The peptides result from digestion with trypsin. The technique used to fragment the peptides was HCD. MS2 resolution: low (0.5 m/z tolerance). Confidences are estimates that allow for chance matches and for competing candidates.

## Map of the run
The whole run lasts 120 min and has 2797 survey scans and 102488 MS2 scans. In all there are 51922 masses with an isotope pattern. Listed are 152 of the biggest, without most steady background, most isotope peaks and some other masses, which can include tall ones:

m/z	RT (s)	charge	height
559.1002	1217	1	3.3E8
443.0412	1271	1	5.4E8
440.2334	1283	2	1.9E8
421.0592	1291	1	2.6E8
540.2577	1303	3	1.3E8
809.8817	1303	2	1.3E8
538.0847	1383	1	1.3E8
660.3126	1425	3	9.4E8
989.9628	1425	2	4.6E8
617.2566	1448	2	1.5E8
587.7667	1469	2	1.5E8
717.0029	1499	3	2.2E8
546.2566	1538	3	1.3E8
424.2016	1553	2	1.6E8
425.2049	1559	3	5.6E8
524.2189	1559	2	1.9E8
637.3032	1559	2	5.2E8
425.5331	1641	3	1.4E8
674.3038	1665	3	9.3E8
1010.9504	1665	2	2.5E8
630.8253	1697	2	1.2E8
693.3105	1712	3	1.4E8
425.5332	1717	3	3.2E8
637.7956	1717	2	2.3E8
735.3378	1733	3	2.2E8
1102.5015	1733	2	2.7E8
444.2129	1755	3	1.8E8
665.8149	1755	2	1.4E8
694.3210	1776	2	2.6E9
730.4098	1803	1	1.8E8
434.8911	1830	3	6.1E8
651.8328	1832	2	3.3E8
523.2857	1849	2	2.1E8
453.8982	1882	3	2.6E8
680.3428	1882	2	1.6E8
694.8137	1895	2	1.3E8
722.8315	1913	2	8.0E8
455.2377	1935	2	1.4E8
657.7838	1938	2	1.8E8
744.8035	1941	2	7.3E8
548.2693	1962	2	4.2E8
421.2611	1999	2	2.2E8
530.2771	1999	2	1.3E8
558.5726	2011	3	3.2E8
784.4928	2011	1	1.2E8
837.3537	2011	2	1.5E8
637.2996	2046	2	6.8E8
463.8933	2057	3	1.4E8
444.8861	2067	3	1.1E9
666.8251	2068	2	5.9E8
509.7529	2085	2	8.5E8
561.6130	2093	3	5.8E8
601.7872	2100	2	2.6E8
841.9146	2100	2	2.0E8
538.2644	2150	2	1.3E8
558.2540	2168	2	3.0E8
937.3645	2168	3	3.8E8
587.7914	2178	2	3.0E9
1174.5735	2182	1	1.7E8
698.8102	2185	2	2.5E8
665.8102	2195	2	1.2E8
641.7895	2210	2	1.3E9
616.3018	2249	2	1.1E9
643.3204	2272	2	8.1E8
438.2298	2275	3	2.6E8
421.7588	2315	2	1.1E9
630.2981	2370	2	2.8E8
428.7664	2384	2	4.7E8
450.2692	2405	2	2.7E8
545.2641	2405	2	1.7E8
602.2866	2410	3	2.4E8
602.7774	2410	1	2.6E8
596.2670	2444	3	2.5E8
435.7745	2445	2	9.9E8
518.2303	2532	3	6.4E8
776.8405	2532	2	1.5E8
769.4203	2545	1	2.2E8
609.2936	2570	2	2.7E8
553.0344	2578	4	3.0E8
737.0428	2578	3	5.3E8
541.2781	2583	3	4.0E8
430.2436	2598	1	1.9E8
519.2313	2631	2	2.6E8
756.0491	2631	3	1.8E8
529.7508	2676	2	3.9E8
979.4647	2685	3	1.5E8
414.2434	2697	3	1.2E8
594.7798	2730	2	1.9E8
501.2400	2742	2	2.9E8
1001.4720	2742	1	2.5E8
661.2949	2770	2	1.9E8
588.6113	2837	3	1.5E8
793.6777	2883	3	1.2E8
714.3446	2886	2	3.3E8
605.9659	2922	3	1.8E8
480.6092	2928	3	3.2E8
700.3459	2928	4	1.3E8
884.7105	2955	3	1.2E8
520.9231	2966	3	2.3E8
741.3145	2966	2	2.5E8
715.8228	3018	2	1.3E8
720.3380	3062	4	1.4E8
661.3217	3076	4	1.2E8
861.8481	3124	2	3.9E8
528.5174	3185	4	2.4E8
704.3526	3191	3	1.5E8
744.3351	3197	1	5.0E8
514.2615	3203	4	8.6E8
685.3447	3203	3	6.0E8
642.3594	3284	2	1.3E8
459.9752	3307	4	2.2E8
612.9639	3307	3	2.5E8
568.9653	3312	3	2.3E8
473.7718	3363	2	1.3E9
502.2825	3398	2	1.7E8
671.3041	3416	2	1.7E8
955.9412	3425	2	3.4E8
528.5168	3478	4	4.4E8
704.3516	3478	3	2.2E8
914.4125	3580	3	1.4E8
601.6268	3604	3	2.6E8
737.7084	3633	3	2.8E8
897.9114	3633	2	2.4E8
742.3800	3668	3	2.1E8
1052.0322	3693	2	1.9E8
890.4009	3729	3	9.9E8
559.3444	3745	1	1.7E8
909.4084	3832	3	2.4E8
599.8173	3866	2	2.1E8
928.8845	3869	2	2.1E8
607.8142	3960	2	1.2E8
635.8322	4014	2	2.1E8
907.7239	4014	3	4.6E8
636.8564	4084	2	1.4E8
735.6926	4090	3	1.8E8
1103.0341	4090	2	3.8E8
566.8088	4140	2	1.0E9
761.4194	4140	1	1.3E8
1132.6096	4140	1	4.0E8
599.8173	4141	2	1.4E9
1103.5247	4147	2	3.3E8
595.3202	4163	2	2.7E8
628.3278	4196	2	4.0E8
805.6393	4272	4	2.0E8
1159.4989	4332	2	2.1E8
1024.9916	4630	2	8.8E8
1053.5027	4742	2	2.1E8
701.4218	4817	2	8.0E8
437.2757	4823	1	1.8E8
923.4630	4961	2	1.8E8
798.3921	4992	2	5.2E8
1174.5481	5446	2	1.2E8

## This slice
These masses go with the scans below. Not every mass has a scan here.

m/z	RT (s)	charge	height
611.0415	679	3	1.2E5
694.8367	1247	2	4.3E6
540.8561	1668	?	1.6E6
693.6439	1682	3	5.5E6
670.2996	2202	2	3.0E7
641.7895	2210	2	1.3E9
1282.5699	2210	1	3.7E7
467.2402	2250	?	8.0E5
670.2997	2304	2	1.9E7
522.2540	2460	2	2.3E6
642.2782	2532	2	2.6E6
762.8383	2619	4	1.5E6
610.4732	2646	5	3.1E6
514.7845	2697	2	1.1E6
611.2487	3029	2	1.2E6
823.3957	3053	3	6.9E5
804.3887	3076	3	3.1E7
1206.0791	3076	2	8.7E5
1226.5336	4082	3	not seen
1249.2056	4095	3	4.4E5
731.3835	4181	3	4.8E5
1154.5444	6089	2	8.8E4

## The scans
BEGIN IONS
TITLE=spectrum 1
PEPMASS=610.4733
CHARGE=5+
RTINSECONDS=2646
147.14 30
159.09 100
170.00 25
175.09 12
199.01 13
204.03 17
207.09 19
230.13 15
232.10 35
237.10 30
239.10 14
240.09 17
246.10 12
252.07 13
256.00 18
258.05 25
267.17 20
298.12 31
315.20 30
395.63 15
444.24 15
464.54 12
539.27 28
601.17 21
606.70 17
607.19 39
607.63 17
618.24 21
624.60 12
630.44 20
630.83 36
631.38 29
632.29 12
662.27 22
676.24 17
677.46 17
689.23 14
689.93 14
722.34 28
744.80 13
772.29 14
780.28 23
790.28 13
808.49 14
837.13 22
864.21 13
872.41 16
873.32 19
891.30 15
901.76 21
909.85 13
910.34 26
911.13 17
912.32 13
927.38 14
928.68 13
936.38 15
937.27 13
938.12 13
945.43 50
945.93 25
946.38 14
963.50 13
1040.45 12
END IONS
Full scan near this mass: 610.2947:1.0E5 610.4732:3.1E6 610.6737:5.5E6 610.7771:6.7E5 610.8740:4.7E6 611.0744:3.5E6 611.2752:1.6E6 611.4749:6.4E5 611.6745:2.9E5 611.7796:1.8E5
Sequence: SSWQEGDTYAC(cam)VVM(cam)HEALHNHYTQK
Confidence: long shot, 20%
Alternative assignments: SSWQEGDTYAC(cam)VVMH(cam)EALHNHYTQK (long shot, 5%)
The fragments leave the site open.
Fragment matches, assuming the first: 159.09 imm W, 607.19 prec-H2O^5, 147.14 y1, 539.27 y4, 618.24 b5, 601.17 b5-NH3, 676.24 y5, 891.30 b8, 772.29 b7-H2O or y6-H2O, 927.38 y7, 790.28 y6 or b7, 175.09 b2, 1040.45 y8

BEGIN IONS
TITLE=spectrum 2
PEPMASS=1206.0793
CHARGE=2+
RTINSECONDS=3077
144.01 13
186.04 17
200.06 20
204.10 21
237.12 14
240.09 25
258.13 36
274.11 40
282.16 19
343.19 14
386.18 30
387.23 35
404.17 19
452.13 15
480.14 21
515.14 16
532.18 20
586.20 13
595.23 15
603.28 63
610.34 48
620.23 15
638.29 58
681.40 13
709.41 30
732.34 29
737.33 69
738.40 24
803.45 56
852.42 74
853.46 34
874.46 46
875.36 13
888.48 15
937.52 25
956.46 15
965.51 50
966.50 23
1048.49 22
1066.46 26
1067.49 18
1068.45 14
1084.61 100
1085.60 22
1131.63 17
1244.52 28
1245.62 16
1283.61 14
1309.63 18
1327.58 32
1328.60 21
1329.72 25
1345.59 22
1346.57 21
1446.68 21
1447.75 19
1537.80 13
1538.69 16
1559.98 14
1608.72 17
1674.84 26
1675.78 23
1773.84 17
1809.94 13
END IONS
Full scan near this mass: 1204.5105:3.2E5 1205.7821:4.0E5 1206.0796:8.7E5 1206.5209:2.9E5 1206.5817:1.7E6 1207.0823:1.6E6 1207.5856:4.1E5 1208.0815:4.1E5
Sequence: SAVAGDHVDLTTC(cam)PLAAEAQQEK
Confidence: near certain, 99%
Fragment matches: 1084.61 y10, 852.42 b9, 737.33 b8, 603.28 y5, 638.29 b7, 803.45 y7, 965.51 b10, 610.34 a7, 874.46 y8, 258.13 b3, 853.46 b9 isotope, 1327.58 b13, 709.41 a8, 386.18 b5, 732.34 y6, 1244.52 y11, 1066.46 b11, 1674.84 y15, 240.09 b3-H2O, 937.52 a10, 738.40 b8 isotope, 1675.78 y15 isotope, 966.50 b10 isotope, 1345.59 y12, 1048.49 b11-H2O, 1085.60 y10 isotope, 1346.57 y12 isotope, 1446.68 y13, 532.18 y4, 1447.75 y13 isotope, 404.17 y3, 1309.63 b13-H2O, 1773.84 y16, 1608.72 b16, 515.14 y4-NH3, 1245.62 y11 isotope, 956.46 y17^2, 620.23 b7-H2O, 875.36 y8 isotope, 1537.80 b15, 586.20 y5-NH3

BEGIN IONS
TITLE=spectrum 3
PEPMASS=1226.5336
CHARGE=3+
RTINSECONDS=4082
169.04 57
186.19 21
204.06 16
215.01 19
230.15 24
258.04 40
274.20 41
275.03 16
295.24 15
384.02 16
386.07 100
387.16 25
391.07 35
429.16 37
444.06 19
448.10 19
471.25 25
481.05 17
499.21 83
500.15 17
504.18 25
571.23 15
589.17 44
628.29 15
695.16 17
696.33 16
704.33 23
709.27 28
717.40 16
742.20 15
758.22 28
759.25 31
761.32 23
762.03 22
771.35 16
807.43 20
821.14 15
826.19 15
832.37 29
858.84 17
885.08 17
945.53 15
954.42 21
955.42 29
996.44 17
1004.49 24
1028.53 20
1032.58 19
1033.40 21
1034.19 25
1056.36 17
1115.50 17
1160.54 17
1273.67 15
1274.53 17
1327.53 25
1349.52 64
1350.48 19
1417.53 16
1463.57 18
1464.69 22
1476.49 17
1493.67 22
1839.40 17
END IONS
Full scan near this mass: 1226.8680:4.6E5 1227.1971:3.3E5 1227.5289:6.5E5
Sequence: PVPC(cam)QIC(cam)VC(cam)DNGNVLC(cam)DDVIC(cam)DELKDC(cam)PNAK
Confidence: very likely, 90%
Fragment matches: 1349.52 y11, 169.04 a2, 589.17 y5, 429.16 y4, 832.37 y7, 704.33 y6, 954.42 b8, 807.43 b14^2, 215.01 y4^2, 1350.48 y11 isotope, 1056.36 y9-H2O, 695.16 b6, 571.23 y5-H2O, 295.24 y5^2, 945.53 y8, 1273.67 y22-H2O^2

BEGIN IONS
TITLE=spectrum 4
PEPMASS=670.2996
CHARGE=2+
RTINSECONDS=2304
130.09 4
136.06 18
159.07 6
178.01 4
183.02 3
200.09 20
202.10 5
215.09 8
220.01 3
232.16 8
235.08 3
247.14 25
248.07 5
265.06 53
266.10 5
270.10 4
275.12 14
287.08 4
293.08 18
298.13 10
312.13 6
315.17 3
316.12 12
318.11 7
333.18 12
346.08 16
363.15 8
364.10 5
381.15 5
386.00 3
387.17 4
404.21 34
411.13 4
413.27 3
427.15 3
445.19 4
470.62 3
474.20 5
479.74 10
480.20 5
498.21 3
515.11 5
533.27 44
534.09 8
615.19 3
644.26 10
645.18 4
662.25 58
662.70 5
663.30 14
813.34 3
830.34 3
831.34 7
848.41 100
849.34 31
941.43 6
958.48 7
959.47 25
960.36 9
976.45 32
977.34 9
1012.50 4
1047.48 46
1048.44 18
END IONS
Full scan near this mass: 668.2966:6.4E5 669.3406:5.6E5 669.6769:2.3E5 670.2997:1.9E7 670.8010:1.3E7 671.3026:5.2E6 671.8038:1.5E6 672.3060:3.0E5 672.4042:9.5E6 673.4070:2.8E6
Sequence: unidentified

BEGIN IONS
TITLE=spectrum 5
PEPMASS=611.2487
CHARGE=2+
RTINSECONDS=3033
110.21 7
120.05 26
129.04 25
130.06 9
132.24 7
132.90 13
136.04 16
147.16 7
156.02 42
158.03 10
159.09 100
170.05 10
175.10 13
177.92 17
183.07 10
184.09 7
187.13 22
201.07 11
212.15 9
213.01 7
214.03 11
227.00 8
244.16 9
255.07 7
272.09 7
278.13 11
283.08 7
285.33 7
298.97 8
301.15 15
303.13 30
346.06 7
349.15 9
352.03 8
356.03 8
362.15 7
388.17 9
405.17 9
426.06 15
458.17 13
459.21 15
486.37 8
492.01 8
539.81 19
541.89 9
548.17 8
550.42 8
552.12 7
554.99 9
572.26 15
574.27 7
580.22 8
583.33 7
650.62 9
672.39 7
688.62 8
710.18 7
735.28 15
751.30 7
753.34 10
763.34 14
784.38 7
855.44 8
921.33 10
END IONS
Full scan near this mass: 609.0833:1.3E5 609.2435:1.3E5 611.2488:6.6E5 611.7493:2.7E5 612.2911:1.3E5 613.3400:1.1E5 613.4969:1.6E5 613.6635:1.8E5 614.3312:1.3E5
Sequence: GGWWYNAC(cam)AH
Confidence: near certain, 99%
Fragment matches: 159.09 imm W, 156.02 y1, 136.04 imm Y, 301.15 b3, 459.21 a4, 572.26 y5, 735.28 y6, 458.17 y4, 921.33 y7, 227.00 y2, 283.08 b3-H2O

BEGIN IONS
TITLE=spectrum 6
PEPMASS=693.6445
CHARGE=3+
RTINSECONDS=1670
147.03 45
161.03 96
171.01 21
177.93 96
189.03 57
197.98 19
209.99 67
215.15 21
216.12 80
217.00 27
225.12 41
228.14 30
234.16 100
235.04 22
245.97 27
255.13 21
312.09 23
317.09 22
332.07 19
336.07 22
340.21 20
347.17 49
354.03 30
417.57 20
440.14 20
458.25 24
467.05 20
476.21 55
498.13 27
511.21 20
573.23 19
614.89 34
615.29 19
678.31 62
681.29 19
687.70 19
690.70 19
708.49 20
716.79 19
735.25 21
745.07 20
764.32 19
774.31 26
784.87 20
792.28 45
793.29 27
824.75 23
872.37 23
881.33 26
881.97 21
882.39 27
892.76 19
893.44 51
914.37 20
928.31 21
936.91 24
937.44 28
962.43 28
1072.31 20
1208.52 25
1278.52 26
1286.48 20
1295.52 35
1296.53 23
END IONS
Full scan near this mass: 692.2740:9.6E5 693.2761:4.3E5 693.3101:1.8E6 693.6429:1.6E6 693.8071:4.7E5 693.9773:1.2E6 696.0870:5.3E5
Sequence: unknown

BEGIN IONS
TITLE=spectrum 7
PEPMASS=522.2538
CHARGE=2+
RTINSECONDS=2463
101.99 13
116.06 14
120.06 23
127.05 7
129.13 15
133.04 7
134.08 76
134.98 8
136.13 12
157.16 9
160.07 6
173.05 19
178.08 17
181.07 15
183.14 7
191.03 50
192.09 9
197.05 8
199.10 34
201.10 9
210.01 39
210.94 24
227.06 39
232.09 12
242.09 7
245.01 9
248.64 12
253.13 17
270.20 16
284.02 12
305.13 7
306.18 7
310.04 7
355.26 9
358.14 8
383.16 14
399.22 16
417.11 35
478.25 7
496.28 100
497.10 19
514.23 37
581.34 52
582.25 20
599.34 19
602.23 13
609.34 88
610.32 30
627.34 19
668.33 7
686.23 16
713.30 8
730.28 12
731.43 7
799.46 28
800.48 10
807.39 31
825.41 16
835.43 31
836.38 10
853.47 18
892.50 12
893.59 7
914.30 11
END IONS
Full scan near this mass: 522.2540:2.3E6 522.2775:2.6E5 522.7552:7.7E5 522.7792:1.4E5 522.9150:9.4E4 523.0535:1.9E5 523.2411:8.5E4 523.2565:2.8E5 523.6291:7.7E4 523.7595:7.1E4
Sequence: EDLRLPEGD
Confidence: near certain, 99%
Fragment matches: 496.28 b4-H2O, 609.34 b5-H2O, 134.08 y1, 191.03 y2, 227.06 b2-H2O, 514.23 b4, 417.11 y4, 835.43 b7-H2O, 610.32 b5-H2O isotope, 799.46 y7, 627.34 b5, 599.34 a5, 497.10 b4-H2O isotope, 173.05 y2-H2O, 853.47 b7, 686.23 y6, 825.41 a7, 116.06 y1-H2O, 101.99 a1, 892.50 b8-H2O, 800.48 y7 isotope, 245.01 b2, 358.14 b3, 668.33 y6-H2O, 893.59 b8-H2O isotope

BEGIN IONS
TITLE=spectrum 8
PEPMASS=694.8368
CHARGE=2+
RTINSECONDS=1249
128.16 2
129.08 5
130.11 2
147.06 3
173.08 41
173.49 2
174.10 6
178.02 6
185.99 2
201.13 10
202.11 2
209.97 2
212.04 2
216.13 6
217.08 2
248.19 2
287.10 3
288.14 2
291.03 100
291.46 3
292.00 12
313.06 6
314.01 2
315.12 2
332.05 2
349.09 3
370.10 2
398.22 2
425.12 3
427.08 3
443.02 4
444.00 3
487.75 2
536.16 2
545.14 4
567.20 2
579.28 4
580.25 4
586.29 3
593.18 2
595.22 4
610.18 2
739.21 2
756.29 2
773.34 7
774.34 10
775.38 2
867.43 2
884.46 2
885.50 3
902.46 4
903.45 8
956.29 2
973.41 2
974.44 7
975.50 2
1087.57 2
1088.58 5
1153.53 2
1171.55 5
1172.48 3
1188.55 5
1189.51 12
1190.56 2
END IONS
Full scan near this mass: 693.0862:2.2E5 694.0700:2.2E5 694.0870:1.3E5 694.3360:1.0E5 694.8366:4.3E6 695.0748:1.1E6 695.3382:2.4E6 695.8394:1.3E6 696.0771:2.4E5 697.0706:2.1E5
Sequence: TVTNAEGHTETTK
Confidence: near certain, 99%
Fragment matches: 173.08 a2, 201.13 b2, 773.34 y7, 1171.55 y11-NH3, 129.08 y1-H2O, 1188.55 y11, 902.46 y8, 579.28 y5, 147.06 y1, 349.09 y3, 1172.48 y11-NH3 isotope, 973.41 y9, 756.29 y7-NH3, 248.19 y2, 1087.57 y10, 398.22 b4-H2O

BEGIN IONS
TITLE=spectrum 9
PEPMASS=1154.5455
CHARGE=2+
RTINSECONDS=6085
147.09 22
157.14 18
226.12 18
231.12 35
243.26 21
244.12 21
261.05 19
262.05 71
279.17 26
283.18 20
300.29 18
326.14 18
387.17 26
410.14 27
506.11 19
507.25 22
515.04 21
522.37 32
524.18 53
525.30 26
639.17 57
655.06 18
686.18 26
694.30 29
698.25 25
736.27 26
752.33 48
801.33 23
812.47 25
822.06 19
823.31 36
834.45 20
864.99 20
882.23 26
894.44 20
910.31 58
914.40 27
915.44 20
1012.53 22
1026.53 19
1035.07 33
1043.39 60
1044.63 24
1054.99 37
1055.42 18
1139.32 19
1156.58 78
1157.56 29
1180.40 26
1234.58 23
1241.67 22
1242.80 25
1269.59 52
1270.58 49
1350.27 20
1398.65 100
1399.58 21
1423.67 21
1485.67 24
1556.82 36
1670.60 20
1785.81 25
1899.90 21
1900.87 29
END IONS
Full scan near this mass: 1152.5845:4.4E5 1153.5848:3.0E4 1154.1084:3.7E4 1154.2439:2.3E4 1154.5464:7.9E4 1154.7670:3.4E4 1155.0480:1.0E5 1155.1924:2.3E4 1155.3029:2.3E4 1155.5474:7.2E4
Sequence: AEADRELEELLESALDDFDK
Confidence: near certain, 99%
Fragment matches: 1398.65 b12, 1156.58 b10, 262.05 y2, 1043.39 b9, 910.31 y8, 639.17 y5, 524.18 y4, 1269.59 b11, 1270.58 b11 isotope, 752.33 y6, 1054.99 y18^2, 1556.82 b14, 823.31 y7, 1157.56 b10 isotope, 1900.87 b17 isotope, 914.40 b8, 387.17 b4, 698.25 y12^2, 1485.67 b13, 507.25 y4-NH3, 147.09 y1, 1399.58 b12 isotope, 1899.90 b17, 915.44 b8 isotope, 506.11 y4-H2O, 1026.53 b9-NH3

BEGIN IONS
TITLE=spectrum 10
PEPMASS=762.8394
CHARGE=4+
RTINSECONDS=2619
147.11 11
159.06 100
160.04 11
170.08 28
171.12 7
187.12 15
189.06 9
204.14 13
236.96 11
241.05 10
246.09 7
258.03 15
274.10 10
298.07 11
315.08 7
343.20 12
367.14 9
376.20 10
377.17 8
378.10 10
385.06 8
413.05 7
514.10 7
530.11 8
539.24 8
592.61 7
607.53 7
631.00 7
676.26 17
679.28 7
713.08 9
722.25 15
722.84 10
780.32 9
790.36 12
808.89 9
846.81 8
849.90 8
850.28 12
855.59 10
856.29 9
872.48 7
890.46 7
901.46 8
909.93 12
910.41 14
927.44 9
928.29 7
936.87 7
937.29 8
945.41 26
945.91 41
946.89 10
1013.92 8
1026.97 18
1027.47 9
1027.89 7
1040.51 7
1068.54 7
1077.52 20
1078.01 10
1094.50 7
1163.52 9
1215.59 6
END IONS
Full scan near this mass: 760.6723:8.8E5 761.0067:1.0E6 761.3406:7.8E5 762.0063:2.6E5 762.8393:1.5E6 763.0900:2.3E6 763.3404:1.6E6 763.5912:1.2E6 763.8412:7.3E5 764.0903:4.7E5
Sequence: none found

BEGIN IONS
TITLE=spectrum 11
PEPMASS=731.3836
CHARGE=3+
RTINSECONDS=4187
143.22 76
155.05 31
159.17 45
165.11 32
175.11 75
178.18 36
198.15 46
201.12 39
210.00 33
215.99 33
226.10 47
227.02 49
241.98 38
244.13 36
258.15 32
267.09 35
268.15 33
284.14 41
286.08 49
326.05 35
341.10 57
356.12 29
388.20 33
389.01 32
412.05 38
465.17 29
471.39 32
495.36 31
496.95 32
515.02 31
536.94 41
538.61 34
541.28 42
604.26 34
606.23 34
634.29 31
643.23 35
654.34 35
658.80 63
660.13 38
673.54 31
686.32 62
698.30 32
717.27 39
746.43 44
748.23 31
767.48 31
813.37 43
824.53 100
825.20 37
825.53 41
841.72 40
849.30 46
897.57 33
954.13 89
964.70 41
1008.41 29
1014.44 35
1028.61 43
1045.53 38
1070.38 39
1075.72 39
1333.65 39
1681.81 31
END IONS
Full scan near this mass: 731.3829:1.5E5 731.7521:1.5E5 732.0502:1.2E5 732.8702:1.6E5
Sequence: (cam)-LDPQGEYEEHLGILGPVIR
Confidence: toss-up, 55%
Alternative assignments: LD(cam)PQGEYEEHLGILGPVIR (long shot, 15%)
The fragments leave the site open.
Fragment matches, assuming the first: 824.53 y8, 954.13 y17^2, 143.22 a1, 175.11 y1, 286.08 b2, 813.37 y14^2, 541.28 y5, 841.72 y15^2, 654.34 y6, 604.26 y16^3, 258.15 a2, 748.23 y13^2, 767.48 y7, 1681.81 y15

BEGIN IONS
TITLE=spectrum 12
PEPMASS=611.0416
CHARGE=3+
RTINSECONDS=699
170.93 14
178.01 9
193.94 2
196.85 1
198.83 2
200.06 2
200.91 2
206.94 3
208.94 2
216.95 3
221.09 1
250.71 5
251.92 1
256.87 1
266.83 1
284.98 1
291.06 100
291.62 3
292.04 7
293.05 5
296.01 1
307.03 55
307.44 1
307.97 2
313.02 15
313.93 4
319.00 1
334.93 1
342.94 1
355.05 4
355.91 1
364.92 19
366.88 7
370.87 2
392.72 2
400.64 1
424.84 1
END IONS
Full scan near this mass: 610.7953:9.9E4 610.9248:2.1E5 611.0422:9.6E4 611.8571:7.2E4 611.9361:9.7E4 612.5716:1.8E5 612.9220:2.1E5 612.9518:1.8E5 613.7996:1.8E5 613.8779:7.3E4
Sequence: no peptide assigned

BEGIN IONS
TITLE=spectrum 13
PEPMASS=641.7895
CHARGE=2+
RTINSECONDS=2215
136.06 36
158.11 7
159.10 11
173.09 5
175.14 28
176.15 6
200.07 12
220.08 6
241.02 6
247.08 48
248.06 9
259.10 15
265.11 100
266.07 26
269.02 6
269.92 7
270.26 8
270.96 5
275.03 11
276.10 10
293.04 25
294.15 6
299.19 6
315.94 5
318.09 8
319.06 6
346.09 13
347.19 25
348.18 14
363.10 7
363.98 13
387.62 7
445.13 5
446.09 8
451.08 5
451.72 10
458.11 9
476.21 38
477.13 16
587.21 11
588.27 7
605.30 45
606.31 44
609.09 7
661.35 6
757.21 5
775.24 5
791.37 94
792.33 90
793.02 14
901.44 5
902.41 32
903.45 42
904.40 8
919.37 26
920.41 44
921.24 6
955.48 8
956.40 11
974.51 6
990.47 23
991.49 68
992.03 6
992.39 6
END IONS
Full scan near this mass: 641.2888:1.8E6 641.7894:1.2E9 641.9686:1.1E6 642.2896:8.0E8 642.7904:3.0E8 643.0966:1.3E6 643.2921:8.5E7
Sequence: EYAQWEEATR
Confidence: near certain, 99%
Fragment matches: 265.11 a2, 791.37 y6, 605.30 y5, 476.21 y4, 136.06 imm Y, 902.41 y7-NH3, 175.14 y1, 919.37 y7, 293.04 b2, 347.19 y3, 990.47 y8, 477.13 y4 isotope, 259.10 y2-NH3, 346.09 b3-H2O, 275.03 b2-H2O, 159.10 imm W, 587.21 y5-H2O, 158.11 y1-NH3, 661.35 b5-NH3, 901.44 y7-H2O

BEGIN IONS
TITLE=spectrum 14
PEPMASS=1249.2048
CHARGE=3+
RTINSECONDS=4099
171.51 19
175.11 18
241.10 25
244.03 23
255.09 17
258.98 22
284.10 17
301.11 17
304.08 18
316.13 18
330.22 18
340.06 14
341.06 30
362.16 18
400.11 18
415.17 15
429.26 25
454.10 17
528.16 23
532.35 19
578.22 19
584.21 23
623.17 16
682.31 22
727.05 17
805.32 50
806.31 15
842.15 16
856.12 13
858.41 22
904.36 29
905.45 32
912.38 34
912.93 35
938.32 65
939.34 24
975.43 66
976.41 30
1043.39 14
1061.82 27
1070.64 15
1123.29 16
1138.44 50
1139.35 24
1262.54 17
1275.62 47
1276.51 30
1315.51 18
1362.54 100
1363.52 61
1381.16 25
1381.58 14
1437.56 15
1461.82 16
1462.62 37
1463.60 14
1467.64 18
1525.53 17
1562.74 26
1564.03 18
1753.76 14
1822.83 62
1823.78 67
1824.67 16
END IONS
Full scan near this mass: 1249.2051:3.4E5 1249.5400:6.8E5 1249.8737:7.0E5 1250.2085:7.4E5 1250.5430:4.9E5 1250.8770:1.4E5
Sequence: GNSVDQGLSQPTDDSC(cam)FDPYTVSHYAVGEEWER
Confidence: near certain, 99%
Fragment matches: 1362.54 y11, 1823.78 y15 isotope, 975.43 y8, 1822.83 y15, 1363.52 y11 isotope, 1138.44 y9, 805.32 y6, 1275.62 y10, 1462.62 b27-H2O^2 or b27-NH3^2, 912.38 y15^2, 1276.51 y10 isotope, 976.41 y8 isotope, 341.06 b4-NH3, 904.36 y7, 1562.74 y13, 241.10 b3-H2O, 1139.35 y9 isotope, 584.21 b6-NH3, 258.98 b3, 858.41 b9, 304.08 y2, 1564.03 b29^2 or y27-H2O^2, 175.11 y1, 301.11 b6^2 or y4-H2O^2, 1123.29 y18^2, 806.31 y6 isotope, 340.06 b4-H2O

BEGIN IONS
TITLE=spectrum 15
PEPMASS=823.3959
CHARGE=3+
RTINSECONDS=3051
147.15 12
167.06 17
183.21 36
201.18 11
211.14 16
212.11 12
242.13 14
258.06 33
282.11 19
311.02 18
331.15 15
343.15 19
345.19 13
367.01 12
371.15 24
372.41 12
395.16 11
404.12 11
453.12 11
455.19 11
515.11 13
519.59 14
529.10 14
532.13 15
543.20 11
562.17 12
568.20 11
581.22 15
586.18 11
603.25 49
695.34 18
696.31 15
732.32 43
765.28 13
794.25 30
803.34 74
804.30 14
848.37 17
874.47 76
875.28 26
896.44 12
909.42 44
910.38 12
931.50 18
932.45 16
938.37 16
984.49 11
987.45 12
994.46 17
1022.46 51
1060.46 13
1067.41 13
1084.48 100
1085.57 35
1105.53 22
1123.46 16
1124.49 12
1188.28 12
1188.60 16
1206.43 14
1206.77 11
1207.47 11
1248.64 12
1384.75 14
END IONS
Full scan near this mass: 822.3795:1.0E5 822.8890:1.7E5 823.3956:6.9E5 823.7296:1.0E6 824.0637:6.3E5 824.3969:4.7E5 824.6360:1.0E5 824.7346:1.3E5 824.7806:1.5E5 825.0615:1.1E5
Relative to scan 2, this peptide measures about 57.02 Da heavier. Recurring here: that scan's b3, y3, y4, y5, y6, y7, y8 and y10. Shifted by that mass: that scan's b7 to 695.34, b8 to 794.25, b9 to 909.42, b10 to 1022.46, b11 to 1123.46.
Sequence: SAVAGDH(cam)VDLTTC(cam)PLAAEAQQEK
Confidence: likely, 75%
Alternative assignments: SAVAGD(cam)HVDLTTC(cam)PLAAEAQQEK (long shot, 10%)
The fragments leave the site open.
Fragment matches, assuming the first: 1084.48 y10, 874.47 y8, 803.34 y7, 1022.46 b10, 603.25 y5, 909.42 b9, 732.32 y6, 1085.57 y10 isotope, 258.06 b3, 794.25 b8, 875.28 y8 isotope, 1105.53 b11-H2O, 695.34 b7, 994.46 a10, 1123.46 b11, 532.13 y4, 804.30 y7 isotope, 987.45 y9, 562.17 b11^2, 1124.49 b11 isotope, 910.38 b9 isotope, 147.15 y1, 984.49 y17^2, 455.19 b9^2, 404.12 y3

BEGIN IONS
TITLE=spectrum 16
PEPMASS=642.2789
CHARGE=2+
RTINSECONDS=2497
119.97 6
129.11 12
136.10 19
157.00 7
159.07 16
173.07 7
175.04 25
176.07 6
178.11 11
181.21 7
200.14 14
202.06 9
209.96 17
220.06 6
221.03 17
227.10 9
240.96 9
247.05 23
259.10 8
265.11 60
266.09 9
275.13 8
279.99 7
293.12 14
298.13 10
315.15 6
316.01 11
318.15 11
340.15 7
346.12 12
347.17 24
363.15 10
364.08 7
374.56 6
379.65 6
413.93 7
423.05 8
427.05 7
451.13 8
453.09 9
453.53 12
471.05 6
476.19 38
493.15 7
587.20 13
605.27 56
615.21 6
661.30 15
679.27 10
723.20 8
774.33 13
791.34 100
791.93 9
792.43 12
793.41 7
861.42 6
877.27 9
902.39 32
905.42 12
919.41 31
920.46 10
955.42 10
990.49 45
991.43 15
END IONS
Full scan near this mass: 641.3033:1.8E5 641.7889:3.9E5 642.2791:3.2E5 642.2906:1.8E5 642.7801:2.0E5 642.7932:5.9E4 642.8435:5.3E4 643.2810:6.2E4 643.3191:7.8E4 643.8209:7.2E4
Compared with scan 13, the neutral mass is about 0.98 Da heavier. Shared peaks include that scan's b2, y1, y3, y4, y5 and y6.
Sequence: EYAQ(deam)WEEATR
Confidence: near certain, 99%
Fragment matches: 791.34 y6, 265.11 a2, 605.27 y5, 476.19 y4, 919.41 b7-H2O, 175.04 y1, 347.17 y3, 136.10 imm Y, 159.07 imm W, 661.30 b5-H2O, 991.43 y8, 293.12 b2, 774.33 y6-NH3, 346.12 b3-H2O, 679.27 b5, 275.13 b2-H2O, 259.10 y2-NH3, 157.00 y1-H2O, 364.08 b3, 493.15 b4

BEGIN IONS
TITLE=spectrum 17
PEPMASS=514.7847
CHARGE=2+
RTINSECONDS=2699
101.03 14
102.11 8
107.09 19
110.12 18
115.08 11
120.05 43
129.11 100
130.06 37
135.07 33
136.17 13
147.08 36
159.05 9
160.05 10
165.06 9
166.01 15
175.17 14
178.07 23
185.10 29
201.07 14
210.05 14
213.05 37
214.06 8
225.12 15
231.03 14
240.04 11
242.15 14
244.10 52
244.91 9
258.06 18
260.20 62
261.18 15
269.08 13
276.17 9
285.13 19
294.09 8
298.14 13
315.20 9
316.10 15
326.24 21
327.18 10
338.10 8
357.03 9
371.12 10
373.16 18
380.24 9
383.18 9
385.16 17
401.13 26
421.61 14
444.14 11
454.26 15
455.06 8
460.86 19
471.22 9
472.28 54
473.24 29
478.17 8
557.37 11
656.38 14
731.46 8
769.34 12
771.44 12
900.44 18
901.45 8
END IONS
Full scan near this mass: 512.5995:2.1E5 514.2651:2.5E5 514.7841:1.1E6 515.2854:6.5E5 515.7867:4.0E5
Sequence: ENLDSPLLK
Confidence: very likely, 95%
Fragment matches: 129.11 y1-H2O, 260.20 y2, 472.28 b4, 244.10 b2, 147.08 y1, 373.16 y3, 454.26 b4-H2O, 242.15 y2-H2O, 656.38 b6, 769.34 b7, 557.37 y5

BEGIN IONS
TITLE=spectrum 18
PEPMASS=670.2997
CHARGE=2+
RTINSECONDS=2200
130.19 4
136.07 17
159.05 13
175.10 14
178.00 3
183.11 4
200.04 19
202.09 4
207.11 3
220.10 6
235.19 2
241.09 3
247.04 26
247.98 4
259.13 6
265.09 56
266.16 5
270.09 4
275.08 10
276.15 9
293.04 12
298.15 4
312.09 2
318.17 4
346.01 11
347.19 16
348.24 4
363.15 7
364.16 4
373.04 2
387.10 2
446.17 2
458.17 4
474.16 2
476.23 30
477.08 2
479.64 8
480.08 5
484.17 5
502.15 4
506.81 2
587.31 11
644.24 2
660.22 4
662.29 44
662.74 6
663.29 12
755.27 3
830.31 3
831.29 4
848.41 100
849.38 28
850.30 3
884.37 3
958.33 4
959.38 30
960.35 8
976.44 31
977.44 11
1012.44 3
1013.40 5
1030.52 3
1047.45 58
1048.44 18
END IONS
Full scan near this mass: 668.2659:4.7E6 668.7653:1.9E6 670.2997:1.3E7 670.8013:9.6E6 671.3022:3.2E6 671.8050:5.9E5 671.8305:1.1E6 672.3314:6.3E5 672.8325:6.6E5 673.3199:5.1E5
Against scan 13, this peptide measures about 57.02 Da heavier. The peaks in common include scan 13's b2, y1, y3 and y4. Moved by the same mass: scan 13's y5 to 662.29, y6 to 848.41, y7 to 976.44, y8 to 1047.45.
Sequence: EYAQWE(cam)EATR
Confidence: likely, 75%
Fragment matches: 848.41 y6, 1047.45 y8, 265.09 a2, 662.29 y5, 976.44 y7, 476.23 y4, 959.38 y7-NH3, 849.38 y6 isotope, 1048.44 y8 isotope, 136.07 imm Y, 347.19 y3, 175.10 y1, 159.05 imm W, 293.04 b2, 977.44 y7 isotope, 346.01 b3-H2O, 275.08 b2-H2O, 276.15 y2, 960.35 y7-NH3 isotope, 259.13 y2-NH3, 458.17 y4-H2O, 958.33 y7-H2O, 364.16 b3, 831.29 y6-NH3, 660.22 b5-H2O, 830.31 y6-H2O, 1030.52 y8-NH3, 474.16 b4-H2O, 477.08 y4 isotope, 644.24 y5-H2O

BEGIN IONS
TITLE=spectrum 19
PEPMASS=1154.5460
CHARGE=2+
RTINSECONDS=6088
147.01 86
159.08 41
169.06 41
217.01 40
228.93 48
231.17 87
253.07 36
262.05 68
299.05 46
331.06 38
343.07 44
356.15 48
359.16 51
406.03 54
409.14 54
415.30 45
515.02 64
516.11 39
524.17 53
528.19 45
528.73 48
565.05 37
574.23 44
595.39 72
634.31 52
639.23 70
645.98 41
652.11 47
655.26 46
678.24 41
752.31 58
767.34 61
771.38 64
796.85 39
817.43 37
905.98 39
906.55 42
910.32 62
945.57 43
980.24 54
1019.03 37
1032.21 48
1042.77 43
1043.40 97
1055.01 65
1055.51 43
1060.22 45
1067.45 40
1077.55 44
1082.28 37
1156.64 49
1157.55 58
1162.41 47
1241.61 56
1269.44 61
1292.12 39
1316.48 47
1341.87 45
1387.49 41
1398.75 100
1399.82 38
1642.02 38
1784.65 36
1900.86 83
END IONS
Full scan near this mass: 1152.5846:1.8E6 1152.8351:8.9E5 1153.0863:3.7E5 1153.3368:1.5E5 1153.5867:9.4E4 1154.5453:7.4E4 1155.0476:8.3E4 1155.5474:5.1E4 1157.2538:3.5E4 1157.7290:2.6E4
The same precursor as scan 9 and at about the same time. Recurring here: scan 9's b11, b12, y1, y2, y4, y5, y6 and y8.
Sequence: AEADRELEELLESALDDFDK
Confidence: near certain, 99%
Fragment matches: 1398.75 b12, 1043.40 b9, 147.01 y1, 639.23 y5, 262.05 y2, 910.32 y8, 767.34 b7-H2O, 1269.44 b11, 752.31 y6, 409.14 y3, 524.17 y4, 1156.64 b10, 1399.82 b12 isotope, 1019.03 y17^2, 1784.65 b16

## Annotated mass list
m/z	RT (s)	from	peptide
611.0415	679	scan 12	not assigned
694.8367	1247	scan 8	TVTNAEGHTETTK
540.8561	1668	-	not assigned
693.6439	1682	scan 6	not assigned
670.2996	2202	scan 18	EYAQWE(cam)EATR (uncertain)
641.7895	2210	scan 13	EYAQWEEATR
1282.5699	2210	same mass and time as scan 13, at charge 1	EYAQWEEATR
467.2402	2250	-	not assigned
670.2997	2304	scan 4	not assigned
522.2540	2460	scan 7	EDLRLPEGD
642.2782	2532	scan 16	EYAQ(deam)WEEATR
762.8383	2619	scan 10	not assigned
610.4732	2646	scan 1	SSWQEGDTYAC(cam)VVM(cam)HEALHNHYTQK (only a guess)
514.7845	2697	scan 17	ENLDSPLLK
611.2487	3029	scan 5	GGWWYNAC(cam)AH
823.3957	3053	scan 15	SAVAGDH(cam)VDLTTC(cam)PLAAEAQQEK (site uncertain)
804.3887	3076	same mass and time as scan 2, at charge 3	SAVAGDHVDLTTC(cam)PLAAEAQQEK
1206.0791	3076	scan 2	SAVAGDHVDLTTC(cam)PLAAEAQQEK
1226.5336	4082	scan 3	PVPC(cam)QIC(cam)VC(cam)DNGNVLC(cam)DDVIC(cam)DELKDC(cam)PNAK
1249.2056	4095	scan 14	GNSVDQGLSQPTDDSC(cam)FDPYTVSHYAVGEEWER
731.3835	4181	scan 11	(cam)-LDPQGEYEEHLGILGPVIR (uncertain)
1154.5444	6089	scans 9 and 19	AEADRELEELLESALDDFDK